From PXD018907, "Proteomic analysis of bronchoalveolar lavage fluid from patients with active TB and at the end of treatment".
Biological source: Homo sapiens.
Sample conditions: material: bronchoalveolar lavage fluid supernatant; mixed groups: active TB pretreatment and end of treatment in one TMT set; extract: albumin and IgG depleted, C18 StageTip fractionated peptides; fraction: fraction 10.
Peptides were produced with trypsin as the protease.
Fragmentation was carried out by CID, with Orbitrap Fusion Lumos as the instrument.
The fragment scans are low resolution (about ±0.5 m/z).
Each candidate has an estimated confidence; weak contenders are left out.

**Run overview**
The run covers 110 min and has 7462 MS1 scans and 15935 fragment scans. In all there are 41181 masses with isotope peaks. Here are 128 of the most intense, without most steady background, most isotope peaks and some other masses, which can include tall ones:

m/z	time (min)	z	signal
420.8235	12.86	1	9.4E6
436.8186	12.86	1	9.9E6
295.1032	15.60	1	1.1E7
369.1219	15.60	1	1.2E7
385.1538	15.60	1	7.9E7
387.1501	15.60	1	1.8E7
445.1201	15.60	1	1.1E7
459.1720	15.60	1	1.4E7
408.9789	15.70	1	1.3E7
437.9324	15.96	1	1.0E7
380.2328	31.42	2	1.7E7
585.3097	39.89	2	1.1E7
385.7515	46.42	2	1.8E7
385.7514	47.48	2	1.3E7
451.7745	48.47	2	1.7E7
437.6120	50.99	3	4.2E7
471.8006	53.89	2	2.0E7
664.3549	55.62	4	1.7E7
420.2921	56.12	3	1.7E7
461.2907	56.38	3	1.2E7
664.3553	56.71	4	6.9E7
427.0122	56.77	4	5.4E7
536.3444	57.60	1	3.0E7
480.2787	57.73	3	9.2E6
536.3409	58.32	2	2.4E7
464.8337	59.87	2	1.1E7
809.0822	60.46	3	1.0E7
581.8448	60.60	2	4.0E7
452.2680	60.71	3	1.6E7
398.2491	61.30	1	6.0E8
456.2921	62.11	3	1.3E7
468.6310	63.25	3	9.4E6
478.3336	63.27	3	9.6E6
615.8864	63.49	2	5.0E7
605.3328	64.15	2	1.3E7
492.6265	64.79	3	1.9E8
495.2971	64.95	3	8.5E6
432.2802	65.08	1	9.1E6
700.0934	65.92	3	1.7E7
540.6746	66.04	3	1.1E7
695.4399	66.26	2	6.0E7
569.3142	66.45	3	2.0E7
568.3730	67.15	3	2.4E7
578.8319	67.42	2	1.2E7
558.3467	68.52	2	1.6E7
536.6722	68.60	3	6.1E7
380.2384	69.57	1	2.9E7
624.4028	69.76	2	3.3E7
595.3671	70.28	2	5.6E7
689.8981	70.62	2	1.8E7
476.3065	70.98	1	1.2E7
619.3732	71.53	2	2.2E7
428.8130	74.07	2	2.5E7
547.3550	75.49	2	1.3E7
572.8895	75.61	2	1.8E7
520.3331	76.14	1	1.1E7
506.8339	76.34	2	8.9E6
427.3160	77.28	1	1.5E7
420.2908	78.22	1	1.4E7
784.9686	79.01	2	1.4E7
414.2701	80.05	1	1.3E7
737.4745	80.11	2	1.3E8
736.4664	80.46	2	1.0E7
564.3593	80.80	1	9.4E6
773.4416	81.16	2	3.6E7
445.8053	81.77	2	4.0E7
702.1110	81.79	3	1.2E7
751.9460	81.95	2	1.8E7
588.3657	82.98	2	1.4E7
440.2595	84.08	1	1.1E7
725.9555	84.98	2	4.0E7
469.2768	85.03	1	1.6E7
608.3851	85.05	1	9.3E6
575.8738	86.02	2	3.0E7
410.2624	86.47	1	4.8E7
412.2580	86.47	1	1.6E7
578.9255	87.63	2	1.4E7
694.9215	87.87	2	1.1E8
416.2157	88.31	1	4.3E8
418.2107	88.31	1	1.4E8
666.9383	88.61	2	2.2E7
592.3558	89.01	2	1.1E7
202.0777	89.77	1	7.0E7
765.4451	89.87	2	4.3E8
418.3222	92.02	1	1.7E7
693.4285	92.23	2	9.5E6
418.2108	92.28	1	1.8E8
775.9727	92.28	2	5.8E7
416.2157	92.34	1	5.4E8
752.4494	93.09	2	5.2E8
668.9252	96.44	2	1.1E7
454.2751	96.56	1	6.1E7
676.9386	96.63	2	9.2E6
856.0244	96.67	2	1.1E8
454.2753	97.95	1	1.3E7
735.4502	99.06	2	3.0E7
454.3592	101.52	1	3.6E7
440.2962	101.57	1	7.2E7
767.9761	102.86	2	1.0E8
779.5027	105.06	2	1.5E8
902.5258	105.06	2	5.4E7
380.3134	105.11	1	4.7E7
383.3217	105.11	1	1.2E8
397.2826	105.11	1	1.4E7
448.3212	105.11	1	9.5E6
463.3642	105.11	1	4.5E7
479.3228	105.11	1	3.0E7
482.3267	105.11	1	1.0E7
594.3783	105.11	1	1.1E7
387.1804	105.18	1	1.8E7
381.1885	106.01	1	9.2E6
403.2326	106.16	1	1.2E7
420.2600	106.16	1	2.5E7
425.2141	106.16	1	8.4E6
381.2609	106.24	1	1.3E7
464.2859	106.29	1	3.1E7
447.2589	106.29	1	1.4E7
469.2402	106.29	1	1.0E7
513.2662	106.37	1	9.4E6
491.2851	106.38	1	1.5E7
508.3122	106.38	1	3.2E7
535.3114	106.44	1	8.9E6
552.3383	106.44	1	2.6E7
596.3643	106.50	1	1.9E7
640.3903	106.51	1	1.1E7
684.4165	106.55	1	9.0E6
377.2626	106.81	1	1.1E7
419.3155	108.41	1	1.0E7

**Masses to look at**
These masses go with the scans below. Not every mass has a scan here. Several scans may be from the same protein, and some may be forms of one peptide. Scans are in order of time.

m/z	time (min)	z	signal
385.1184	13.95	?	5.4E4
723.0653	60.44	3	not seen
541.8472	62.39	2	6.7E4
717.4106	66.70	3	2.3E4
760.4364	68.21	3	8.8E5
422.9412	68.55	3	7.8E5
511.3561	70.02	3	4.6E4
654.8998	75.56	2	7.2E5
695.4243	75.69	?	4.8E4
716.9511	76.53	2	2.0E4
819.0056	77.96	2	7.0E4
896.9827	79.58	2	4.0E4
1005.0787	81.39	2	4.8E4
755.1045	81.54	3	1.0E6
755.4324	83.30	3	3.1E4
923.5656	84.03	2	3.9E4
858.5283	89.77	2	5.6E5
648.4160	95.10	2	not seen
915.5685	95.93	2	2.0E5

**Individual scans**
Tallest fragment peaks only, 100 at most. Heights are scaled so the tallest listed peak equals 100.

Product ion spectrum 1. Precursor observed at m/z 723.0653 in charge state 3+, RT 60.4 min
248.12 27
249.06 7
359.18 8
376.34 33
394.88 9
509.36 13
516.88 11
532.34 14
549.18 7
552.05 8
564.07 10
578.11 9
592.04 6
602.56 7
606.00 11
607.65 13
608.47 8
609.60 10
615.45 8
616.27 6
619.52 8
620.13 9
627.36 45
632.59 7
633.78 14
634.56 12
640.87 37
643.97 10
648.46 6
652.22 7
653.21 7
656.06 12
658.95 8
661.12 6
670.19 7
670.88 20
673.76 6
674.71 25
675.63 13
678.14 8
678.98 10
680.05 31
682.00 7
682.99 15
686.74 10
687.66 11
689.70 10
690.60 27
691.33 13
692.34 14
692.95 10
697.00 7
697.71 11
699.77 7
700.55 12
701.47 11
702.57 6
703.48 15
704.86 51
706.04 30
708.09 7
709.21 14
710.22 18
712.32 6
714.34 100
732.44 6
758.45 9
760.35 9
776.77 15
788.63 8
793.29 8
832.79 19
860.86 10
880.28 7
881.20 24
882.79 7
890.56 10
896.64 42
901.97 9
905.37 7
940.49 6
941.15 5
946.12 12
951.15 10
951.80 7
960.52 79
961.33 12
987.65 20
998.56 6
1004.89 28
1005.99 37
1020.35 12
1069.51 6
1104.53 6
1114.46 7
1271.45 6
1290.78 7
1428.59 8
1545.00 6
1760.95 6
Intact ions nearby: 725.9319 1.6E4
Fragment annotation: none made
Sequence: no reliable match

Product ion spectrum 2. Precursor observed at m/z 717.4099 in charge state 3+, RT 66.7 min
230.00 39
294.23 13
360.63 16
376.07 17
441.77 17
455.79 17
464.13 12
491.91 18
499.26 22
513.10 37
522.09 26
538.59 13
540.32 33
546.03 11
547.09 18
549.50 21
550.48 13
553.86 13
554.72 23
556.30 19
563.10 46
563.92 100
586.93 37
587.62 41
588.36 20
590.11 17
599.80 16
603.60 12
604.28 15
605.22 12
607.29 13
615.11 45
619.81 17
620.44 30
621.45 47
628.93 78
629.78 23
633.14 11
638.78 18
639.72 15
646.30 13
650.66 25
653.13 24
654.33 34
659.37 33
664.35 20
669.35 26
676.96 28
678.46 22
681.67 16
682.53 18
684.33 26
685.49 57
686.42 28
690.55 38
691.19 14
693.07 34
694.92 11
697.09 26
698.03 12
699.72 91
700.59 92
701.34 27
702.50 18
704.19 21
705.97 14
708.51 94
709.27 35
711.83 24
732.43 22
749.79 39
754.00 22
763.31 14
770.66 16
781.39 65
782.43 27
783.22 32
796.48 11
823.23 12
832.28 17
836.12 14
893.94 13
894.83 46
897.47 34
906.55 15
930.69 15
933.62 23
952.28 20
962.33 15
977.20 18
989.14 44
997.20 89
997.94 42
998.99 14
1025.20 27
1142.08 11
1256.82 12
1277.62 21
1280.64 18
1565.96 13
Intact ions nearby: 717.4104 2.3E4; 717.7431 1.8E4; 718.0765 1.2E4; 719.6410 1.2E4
Fragment annotation:
294.23 b1++
513.10 b5++ or y8++
563.92 y9++
587.62 b1
628.93 b7++
685.49 b8++
711.83 prec-H2O+++
749.79 b9++
781.39 y6
1256.82 b7
Sequence: [+229.1629]-K[+229.1629]PLLNTMIQSNYNR
Conf.: 99%
Competing matches: -

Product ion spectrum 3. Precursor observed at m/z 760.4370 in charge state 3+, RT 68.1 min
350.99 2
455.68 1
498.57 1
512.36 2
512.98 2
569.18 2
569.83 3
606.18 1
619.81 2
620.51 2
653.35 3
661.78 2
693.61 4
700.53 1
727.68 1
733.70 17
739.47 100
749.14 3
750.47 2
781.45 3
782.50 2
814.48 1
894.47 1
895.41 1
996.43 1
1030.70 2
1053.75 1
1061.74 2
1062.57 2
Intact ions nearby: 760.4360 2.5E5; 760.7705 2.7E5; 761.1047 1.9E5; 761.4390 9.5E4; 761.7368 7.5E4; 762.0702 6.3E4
Fragment annotation:
569.83 b6++
653.35 y5
693.61 b8++
781.45 y6
Sequence: [+229.1629]-LK[+229.1629]PLLNTM[+15.9949]IQSNYNR
Conf.: 99%
Competing matches: -

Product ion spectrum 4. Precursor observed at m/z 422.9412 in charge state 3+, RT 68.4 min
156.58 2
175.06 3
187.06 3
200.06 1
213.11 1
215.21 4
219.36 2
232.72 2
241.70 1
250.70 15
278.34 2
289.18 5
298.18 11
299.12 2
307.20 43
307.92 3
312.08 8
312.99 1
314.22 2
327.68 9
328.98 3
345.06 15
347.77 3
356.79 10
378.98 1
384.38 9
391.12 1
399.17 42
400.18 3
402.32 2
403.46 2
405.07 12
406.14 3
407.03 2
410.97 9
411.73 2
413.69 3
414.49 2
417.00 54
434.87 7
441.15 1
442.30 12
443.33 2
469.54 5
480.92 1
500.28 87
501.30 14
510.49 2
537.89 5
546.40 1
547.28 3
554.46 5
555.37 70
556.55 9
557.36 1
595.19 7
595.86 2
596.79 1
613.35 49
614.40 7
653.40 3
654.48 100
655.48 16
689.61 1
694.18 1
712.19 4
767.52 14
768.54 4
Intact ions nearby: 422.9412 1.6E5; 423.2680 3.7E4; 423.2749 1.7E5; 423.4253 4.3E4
Fragment annotation:
156.58 y2++
175.06 y1
250.70 y4++
298.18 y5-H2O++
307.20 y5++
312.08 y2
327.68 b4++
356.79 y6++
384.38 b5++
399.17 y3
400.18 y3 M+1
417.00 prec-H2O+++
434.87 b6++
442.30 b2
443.33 b2 M+1
500.28 y4
501.30 y4 M+1
555.37 b3
556.55 b3 M+1
613.35 y5
614.40 y5 M+1
654.48 b4
655.48 b4 M+1
767.52 b5
768.54 b5 M+1
Sequence: [+229.1629]-VLLVLTSHR
Conf.: 99%
Competing matches: -

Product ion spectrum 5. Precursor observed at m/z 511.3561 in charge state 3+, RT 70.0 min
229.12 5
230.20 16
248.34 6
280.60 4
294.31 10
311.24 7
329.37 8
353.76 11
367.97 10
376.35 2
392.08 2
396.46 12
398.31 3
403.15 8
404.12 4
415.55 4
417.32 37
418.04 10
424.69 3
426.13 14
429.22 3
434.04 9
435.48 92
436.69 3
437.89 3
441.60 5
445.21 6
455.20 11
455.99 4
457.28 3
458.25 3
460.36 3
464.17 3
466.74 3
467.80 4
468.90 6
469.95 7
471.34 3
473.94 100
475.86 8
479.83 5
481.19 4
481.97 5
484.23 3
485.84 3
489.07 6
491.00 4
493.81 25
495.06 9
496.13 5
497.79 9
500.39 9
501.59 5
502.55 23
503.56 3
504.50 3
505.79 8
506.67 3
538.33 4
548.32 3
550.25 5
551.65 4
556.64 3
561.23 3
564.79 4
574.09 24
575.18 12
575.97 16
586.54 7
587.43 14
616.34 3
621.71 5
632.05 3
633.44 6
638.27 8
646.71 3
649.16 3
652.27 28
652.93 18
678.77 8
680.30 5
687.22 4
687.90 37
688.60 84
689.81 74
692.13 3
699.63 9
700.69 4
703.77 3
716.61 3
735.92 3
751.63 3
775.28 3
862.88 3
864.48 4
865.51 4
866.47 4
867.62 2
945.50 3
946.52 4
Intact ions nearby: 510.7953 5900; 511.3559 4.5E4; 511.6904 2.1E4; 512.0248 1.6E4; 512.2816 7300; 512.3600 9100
Fragment annotation:
229.12 y2
367.97 b2++
417.32 b3++
435.48 b5+++
586.54 y3
587.43 b1
652.27 b5++
699.63 y4
700.69 y4 M+1
Sequence: [+229.1629]-K[+229.1629]FVIK[+229.1629]PI
Conf.: 95%
Competing matches: -

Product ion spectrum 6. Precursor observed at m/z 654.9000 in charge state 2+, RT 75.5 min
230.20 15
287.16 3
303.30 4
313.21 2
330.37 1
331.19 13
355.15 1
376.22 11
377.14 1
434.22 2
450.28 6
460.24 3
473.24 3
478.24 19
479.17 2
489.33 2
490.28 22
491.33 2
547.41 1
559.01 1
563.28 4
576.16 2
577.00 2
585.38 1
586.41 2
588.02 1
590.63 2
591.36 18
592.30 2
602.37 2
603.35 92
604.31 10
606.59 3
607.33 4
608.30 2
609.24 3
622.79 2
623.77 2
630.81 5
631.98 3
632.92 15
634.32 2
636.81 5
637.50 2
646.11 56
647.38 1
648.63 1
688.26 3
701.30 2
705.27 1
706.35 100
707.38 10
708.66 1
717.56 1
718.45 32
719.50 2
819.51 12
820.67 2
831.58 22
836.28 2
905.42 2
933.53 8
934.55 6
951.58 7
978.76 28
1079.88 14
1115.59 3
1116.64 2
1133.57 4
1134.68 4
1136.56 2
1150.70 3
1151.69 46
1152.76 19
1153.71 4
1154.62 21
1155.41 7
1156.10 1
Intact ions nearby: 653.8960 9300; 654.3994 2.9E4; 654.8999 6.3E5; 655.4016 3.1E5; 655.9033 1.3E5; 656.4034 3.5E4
Fragment annotation:
303.30 a1
331.19 b1
376.22 y1
377.14 y1 M+1
450.28 a2
460.24 b2-H2O
473.24 y2-NH3
478.24 b2
479.17 b2 M+1
490.28 y2
491.33 y2 M+1
563.28 a3
586.41 y3-NH3
591.36 b3
592.30 b3 M+1
603.35 y3
604.31 y3 M+1
646.11 prec-H2O++
701.30 y4-NH3
706.35 b4
707.38 b4 M+1
718.45 y4
719.50 y4 M+1
819.51 b5
820.67 b5 M+1
831.58 y5
933.53 b6
934.55 b6 M+1
978.76 y6
Sequence: [+229.1629]-TFLDINK[+229.1629]
Conf.: 98%
Competing matches: -

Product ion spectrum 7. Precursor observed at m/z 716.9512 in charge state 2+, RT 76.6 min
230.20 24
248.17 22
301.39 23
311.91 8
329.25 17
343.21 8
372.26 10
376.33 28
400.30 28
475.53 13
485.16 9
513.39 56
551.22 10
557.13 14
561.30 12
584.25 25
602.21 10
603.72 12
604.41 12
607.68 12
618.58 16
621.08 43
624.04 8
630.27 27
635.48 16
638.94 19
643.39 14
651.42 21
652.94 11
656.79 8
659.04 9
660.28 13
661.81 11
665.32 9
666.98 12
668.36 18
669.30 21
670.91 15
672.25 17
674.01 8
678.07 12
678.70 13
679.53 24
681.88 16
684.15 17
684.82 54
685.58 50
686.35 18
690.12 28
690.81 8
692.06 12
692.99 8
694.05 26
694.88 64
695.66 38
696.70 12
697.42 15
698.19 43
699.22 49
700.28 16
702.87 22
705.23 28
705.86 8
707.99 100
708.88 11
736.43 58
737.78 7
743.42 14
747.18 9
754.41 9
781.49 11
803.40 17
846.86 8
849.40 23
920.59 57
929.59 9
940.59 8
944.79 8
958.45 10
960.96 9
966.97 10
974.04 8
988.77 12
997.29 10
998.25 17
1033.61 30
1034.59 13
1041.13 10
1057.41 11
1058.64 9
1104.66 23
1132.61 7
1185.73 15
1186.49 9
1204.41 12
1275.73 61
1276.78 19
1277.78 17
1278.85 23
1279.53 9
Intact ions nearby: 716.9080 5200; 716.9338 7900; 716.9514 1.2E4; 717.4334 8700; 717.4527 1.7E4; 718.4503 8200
Fragment annotation:
372.26 a2
376.33 y1
400.30 b2
513.39 b3
635.48 y3
679.53 b5-H2O
697.42 b5
707.99 prec-H2O++
736.43 y4
849.40 y5
920.59 y6
940.59 b7-H2O
1033.61 y7
1034.59 y7 M+1
1132.61 y8
Sequence: [+229.1629]-AVLALTC[+57.0215]VK[+229.1629]
Conf.: 99%
Competing matches: -

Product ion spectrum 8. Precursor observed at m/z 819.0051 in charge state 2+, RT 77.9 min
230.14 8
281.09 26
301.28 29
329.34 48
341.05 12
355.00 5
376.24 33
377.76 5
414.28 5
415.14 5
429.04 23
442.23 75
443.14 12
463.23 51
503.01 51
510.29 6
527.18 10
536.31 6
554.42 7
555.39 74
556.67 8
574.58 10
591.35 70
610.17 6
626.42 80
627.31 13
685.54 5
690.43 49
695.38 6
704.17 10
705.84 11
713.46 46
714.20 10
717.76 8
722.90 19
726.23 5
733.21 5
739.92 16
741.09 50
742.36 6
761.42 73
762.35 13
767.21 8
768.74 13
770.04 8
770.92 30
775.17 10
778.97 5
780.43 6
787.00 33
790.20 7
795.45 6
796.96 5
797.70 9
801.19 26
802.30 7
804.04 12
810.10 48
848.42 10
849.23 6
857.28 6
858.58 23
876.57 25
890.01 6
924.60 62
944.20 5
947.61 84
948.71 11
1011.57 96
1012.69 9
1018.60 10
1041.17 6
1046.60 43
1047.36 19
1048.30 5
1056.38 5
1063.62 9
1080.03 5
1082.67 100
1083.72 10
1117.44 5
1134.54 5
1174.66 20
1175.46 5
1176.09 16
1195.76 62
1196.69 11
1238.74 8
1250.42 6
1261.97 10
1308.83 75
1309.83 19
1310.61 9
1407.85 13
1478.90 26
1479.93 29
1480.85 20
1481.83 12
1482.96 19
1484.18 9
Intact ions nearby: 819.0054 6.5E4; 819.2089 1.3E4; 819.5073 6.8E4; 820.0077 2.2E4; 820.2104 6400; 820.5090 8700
Fragment annotation:
301.28 a1
329.34 b1
376.24 y1
414.28 a2
442.23 b2
443.14 b2 M+1
463.23 y2
555.39 b3
591.35 y3
626.42 b4
627.31 b4 M+1
685.54 a5
690.43 y4
695.38 b5-H2O
713.46 b5
761.42 y5
762.35 y5 M+1
810.10 prec-H2O++
858.58 b6-H2O
876.57 b6
924.60 y6
947.61 b7
948.71 b7 M+1
1011.57 y7
1012.69 y7 M+1
1018.60 a8
1046.60 b8
1082.67 y8
1083.72 y8 M+1
1174.66 b9
1175.46 b9 M+1
1195.76 y9
1196.69 y9 M+1
1308.83 y10
1309.83 y10 M+1
Sequence: [+229.1629]-VLLASYAVQSK[+229.1629]
Conf.: 99%
Competing matches: -

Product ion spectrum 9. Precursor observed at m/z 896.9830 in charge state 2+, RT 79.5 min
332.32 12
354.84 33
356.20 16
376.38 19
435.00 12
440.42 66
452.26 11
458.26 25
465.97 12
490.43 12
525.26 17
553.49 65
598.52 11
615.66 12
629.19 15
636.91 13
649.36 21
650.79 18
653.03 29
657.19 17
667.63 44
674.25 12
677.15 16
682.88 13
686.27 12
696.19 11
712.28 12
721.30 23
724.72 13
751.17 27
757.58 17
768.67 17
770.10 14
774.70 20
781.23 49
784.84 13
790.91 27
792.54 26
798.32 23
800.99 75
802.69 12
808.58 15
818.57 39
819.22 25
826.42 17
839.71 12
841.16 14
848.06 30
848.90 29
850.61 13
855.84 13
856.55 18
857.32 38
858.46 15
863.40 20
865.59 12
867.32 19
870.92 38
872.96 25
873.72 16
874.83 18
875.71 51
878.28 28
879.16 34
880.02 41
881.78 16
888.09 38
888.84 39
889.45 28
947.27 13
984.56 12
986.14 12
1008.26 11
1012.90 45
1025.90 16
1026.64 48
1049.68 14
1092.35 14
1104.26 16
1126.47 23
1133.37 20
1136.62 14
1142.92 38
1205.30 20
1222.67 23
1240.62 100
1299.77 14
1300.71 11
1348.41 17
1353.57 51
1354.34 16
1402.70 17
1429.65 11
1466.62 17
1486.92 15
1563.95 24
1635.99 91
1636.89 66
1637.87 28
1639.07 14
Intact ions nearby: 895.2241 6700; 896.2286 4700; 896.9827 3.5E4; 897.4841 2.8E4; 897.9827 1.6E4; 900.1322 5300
Fragment annotation:
440.42 b2
452.26 y3
553.49 b3
649.36 b4-H2O
667.63 b4
768.67 b5
781.23 y6
888.09 prec-H2O++
1012.90 b7
1126.47 y9
1222.67 y10-H2O
1240.62 y10
1353.57 y11
1466.62 y12
1486.92 b11-H2O
Sequence: [+229.1629]-PLLNTMIQSNYNR
Conf.: 99%
Competing matches: -

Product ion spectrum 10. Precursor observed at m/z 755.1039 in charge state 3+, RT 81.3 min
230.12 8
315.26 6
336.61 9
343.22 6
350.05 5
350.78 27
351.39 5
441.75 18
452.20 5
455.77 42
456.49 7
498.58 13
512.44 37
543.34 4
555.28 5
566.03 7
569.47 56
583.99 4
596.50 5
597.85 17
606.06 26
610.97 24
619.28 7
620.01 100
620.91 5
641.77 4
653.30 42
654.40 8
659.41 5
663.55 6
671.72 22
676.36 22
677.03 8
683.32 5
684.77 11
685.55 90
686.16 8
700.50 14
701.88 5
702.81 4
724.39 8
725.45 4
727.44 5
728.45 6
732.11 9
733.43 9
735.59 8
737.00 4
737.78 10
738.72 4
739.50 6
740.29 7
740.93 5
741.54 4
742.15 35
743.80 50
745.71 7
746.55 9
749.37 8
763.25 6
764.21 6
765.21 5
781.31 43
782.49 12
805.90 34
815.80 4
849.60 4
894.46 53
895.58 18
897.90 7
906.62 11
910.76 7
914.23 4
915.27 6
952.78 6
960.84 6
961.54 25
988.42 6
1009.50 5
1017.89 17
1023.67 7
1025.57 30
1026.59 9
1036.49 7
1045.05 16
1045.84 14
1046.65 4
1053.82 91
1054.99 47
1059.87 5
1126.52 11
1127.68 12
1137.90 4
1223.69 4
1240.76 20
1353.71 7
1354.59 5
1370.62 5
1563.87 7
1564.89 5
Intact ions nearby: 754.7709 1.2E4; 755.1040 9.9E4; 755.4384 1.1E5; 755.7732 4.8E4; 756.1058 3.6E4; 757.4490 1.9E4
Compared with scan 3, the neutral mass is about 16.00 Da lighter. Recurring here: scan 3's b6++, y5 and y6. Moved by the same mass, divided by the ion's charge: scan 3's b8++ to 685.55.
Fragment annotation:
315.26 a1
343.22 b1
350.78 b2++
452.20 y3
455.77 b4++
512.44 b5++
569.47 b6++
610.97 b7-H2O++
620.01 b7++
653.30 y5
654.40 y5 M+1
676.36 b8-H2O++
685.55 b8++
700.50 b2
742.15 b9++
749.37 prec-H2O+++
781.31 y6
805.90 b10++
849.60 b11++
894.46 y7
895.58 y7 M+1
906.62 b12++
910.76 b4
1023.67 b5
1025.57 y8
1026.59 y8 M+1
1045.05 b14++
1126.52 y9
1137.90 b6
1240.76 y10
1353.71 y11
1354.59 y11 M+1
1563.87 y13
1564.89 y13 M+1
Sequence: [+229.1629]-LK[+229.1629]PLLNTMIQSNYNR
Conf.: 99%
Competing matches: -

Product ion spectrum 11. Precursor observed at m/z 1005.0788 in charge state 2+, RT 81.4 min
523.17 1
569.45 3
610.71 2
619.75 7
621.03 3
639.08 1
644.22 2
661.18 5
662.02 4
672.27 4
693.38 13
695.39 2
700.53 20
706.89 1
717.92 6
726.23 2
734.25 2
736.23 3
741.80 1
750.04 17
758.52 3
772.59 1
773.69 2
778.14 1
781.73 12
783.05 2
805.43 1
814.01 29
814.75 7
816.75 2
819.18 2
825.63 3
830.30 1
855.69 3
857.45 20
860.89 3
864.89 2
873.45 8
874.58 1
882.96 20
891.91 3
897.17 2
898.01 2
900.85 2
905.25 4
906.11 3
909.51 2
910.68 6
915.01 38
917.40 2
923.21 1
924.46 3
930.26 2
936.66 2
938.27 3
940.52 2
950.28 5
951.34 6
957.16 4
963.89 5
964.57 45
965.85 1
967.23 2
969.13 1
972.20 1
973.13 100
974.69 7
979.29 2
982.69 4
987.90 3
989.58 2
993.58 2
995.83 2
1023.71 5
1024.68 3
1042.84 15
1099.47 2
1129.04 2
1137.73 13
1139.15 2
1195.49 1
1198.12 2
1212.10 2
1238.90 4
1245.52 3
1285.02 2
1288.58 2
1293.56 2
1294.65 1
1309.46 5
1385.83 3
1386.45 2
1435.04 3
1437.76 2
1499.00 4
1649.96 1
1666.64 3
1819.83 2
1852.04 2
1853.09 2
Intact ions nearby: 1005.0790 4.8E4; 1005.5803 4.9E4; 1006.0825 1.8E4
Compared with scan 10, the neutral mass is about 254.15 Da lighter. The peaks in common include scan 10's b2, b4, b5 and b6.
Fragment annotation:
693.38 b8++
700.53 b2
750.04 b9++
814.01 b10++
857.45 b11++
910.68 b4
915.01 b12++
1023.71 b5
1024.68 b5 M+1
1137.73 b6
1238.90 b7
1385.83 b8
1499.00 b9
Sequence: [+229.1629]-LK[+229.1629]PLLNTM[+15.9949]IQSNY
Conf.: 99%
Competing matches: -

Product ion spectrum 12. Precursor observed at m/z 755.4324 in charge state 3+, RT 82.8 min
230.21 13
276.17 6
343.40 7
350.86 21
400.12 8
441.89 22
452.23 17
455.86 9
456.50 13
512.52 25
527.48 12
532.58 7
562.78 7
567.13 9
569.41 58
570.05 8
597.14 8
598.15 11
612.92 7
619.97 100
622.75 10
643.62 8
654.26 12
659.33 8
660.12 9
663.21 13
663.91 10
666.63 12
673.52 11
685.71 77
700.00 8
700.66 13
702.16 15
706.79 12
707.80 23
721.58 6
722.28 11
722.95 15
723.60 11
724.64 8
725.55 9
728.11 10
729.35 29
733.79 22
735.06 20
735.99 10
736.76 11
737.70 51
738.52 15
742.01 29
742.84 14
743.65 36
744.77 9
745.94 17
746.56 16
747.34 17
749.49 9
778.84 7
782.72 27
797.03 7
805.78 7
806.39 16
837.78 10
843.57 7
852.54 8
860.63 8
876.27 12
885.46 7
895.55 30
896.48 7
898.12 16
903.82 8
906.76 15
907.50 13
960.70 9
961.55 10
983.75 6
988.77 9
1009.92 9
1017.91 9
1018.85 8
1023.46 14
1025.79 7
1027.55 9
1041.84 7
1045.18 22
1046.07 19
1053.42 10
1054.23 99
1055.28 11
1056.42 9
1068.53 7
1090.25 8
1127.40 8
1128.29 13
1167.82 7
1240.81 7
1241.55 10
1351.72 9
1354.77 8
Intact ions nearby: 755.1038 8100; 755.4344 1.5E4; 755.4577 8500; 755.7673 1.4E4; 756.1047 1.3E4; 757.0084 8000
Relative to scan 10, the neutral mass is about 0.99 Da heavier. Shared peaks include scan 10's b2++, b5++, b6++, b7++, b8++, b9++, b10++ and y3.
Fragment annotation:
343.40 b1
350.86 b2++
452.23 y3
512.52 b5++
569.41 b6++
619.97 b7++
654.26 y5
685.71 b8++
700.66 b2
742.01 b9++
806.39 b10++
895.55 y7
896.48 y7 M+1
907.50 b12++
961.55 y14++
988.77 b13++
1241.55 y10
1354.77 y11
Sequence: [+229.1629]-LK[+229.1629]PLLNTMIQSN[+0.9840]YNR
Conf.: 90%
Competing matches: [+229.1629]-LK[+229.1629]PLLNTMIQSNYN[+0.9840]R (5%)
Localization is not certain.

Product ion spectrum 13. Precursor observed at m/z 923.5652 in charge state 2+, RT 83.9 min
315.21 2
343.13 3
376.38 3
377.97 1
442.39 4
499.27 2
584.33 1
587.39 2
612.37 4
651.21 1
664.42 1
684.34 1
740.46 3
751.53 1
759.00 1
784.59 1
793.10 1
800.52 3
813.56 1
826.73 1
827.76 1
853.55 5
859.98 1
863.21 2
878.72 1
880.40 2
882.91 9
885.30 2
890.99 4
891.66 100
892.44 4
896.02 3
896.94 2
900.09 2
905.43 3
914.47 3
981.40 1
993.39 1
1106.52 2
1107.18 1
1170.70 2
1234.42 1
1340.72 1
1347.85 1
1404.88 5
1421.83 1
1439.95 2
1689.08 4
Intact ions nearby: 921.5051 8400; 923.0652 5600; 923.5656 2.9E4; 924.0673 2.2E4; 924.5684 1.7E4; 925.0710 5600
Fragment annotation:
315.21 a1
343.13 b1
376.38 y1
442.39 b2
612.37 b4
740.46 b5
853.55 b6
914.47 prec-H2O++
1404.88 y10
Sequence: [+229.1629]-LVGIQIQTLM[+15.9949]QK[+229.1629]
Conf.: 90%
Competing matches: -

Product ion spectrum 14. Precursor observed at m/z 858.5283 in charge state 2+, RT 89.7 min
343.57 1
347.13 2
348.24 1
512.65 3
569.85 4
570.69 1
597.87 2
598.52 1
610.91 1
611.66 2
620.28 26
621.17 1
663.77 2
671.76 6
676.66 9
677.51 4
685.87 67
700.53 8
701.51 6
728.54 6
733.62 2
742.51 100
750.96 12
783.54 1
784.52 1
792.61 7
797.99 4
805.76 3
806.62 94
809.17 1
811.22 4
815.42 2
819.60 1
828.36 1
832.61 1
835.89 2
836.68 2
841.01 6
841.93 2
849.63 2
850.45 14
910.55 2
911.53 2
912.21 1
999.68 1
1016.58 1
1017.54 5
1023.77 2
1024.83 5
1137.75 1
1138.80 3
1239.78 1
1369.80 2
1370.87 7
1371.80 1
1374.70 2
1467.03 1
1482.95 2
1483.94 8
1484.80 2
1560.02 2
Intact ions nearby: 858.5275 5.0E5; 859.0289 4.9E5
Against scan 10, this peptide measures about 547.25 Da lighter. The peaks in common include that scan's b2, b5, b5++, b7++ and b8++. Moved by the same mass: scan 10's y11 to 806.62 (y7 here).
Fragment annotation:
512.65 b5++
620.28 b7++
676.66 b8-H2O++ or y6-NH3
685.87 b8++
700.53 b2
806.62 y7
1023.77 b5
1482.95 b9
Sequence: [+229.1629]-LK[+229.1629]PLLNTMIQS
Conf.: 99%
Competing matches: -

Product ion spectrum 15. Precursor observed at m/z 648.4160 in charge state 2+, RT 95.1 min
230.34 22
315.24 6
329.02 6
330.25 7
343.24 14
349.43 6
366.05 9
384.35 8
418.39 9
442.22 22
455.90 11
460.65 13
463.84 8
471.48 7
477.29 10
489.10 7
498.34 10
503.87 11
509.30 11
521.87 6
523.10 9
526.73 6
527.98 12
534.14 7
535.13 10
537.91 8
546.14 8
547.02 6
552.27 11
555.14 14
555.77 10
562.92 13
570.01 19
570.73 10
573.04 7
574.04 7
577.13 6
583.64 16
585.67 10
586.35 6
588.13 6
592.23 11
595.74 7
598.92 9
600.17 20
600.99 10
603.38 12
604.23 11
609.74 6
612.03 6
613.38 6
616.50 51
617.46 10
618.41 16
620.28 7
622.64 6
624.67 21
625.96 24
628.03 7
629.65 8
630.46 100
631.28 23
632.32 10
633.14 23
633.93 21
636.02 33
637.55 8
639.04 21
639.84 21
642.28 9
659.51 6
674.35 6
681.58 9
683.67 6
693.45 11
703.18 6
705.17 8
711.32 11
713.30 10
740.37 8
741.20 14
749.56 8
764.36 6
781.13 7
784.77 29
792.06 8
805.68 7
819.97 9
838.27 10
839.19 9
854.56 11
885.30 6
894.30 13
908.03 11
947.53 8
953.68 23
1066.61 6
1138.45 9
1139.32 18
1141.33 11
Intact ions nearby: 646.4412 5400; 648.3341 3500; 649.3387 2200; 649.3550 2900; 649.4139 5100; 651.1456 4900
Fragment annotation:
315.24 a1
343.24 y3 or b1
442.22 b2
477.29 y8++ or b6++
693.45 b4-H2O
854.56 y7
953.68 y8 or b6
1066.61 b7
Sequence: [+229.1629]-IVIRELLPN
Conf.: 95%
Competing matches: -

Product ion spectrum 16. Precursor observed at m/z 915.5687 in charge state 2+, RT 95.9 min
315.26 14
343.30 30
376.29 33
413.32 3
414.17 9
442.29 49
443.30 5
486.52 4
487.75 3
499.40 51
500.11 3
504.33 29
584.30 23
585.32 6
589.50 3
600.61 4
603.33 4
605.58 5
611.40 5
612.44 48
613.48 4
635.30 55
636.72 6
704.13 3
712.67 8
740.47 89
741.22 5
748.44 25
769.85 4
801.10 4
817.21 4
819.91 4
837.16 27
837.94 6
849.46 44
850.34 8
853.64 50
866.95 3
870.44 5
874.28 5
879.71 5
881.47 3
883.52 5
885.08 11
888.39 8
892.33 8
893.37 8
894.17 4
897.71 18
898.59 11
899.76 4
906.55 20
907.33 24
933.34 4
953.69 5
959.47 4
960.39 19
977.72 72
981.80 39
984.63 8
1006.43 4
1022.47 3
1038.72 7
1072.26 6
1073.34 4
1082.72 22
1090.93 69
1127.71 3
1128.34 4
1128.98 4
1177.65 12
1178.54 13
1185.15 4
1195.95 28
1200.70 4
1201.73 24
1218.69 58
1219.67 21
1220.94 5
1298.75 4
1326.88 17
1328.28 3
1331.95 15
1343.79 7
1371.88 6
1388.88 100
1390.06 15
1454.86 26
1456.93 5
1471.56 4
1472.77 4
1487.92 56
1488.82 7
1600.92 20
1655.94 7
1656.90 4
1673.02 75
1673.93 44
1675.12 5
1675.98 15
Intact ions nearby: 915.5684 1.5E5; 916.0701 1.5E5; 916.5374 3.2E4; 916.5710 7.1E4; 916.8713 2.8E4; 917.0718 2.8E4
Against scan 13, this peptide measures about 15.99 Da lighter. Shared peaks include scan 13's b1, b2, b4, b5, b6 and y1. Moved by the same mass: scan 13's y10 to 1388.88.
Fragment annotation:
315.26 a1
343.30 b1
376.29 y1
442.29 b2
443.30 b2 M+1
499.40 b3
504.33 y2
612.44 b4
613.48 b4 M+1
635.30 y3
740.47 b5
748.44 y4
849.46 y5
850.34 y5 M+1
853.64 b6
906.55 prec-H2O++
907.33 prec-NH3++
953.69 a7
959.47 y6-H2O
977.72 y6
981.80 b7
1082.72 b8
1200.70 y8-H2O
1201.73 y8-NH3
1218.69 y8
1219.67 y8 M+1
1326.88 b10
1331.95 y9
1371.88 y10-NH3
1388.88 y10
1390.06 y10 M+1
1454.86 b11
1487.92 y11
1488.82 y11 M+1
Sequence: [+229.1629]-LVGIQIQTLMQK[+229.1629]
Conf.: 99%
Competing matches: -

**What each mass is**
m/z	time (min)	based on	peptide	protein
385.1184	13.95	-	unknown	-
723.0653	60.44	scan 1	unknown	-
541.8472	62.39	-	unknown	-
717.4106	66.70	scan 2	[+229.1629]-K[+229.1629]PLLNTMIQSNYNR	TCN1
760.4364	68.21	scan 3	[+229.1629]-LK[+229.1629]PLLNTM[+15.9949]IQSNYNR	TCN1
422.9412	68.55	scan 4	[+229.1629]-VLLVLTSHR	WDR54
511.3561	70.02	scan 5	[+229.1629]-K[+229.1629]FVIK[+229.1629]PI	MSN (or a close relative)
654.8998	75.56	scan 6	[+229.1629]-TFLDINK[+229.1629]	TCN1
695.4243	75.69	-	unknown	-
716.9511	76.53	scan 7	[+229.1629]-AVLALTC[+57.0215]VK[+229.1629]	TCN1
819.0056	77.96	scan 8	[+229.1629]-VLLASYAVQSK[+229.1629]	MSN
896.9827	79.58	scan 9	[+229.1629]-PLLNTMIQSNYNR	TCN1
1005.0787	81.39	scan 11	[+229.1629]-LK[+229.1629]PLLNTM[+15.9949]IQSNY	TCN1
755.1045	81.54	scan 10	[+229.1629]-LK[+229.1629]PLLNTMIQSNYNR	TCN1
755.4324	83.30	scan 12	[+229.1629]-LK[+229.1629]PLLNTMIQSN[+0.9840]YNR (site uncertain)	TCN1
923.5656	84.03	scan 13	[+229.1629]-LVGIQIQTLM[+15.9949]QK[+229.1629]	TCN1
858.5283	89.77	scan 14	[+229.1629]-LK[+229.1629]PLLNTMIQS	TCN1
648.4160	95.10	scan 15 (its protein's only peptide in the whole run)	[+229.1629]-IVIRELLPN	IPO9 (rests on one peptide)
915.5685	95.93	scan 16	[+229.1629]-LVGIQIQTLMQK[+229.1629]	TCN1

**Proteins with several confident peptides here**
- Scans 2, 3, 6, 7, 9, 10, 11, 12, 13, 14 and 16: 8 peptides of Transcobalamin-1 (TCN1, P20061). These scans cover residues 36-50, 63-74, 191-199 and 298-304 of its 433 residues.
- Scans 5 and 8: 2 peptides of Moesin (MSN, P26038). These scans cover residues 123-133 and 254-260 of its 577 residues. 1 of the peptides could also come from a close relative.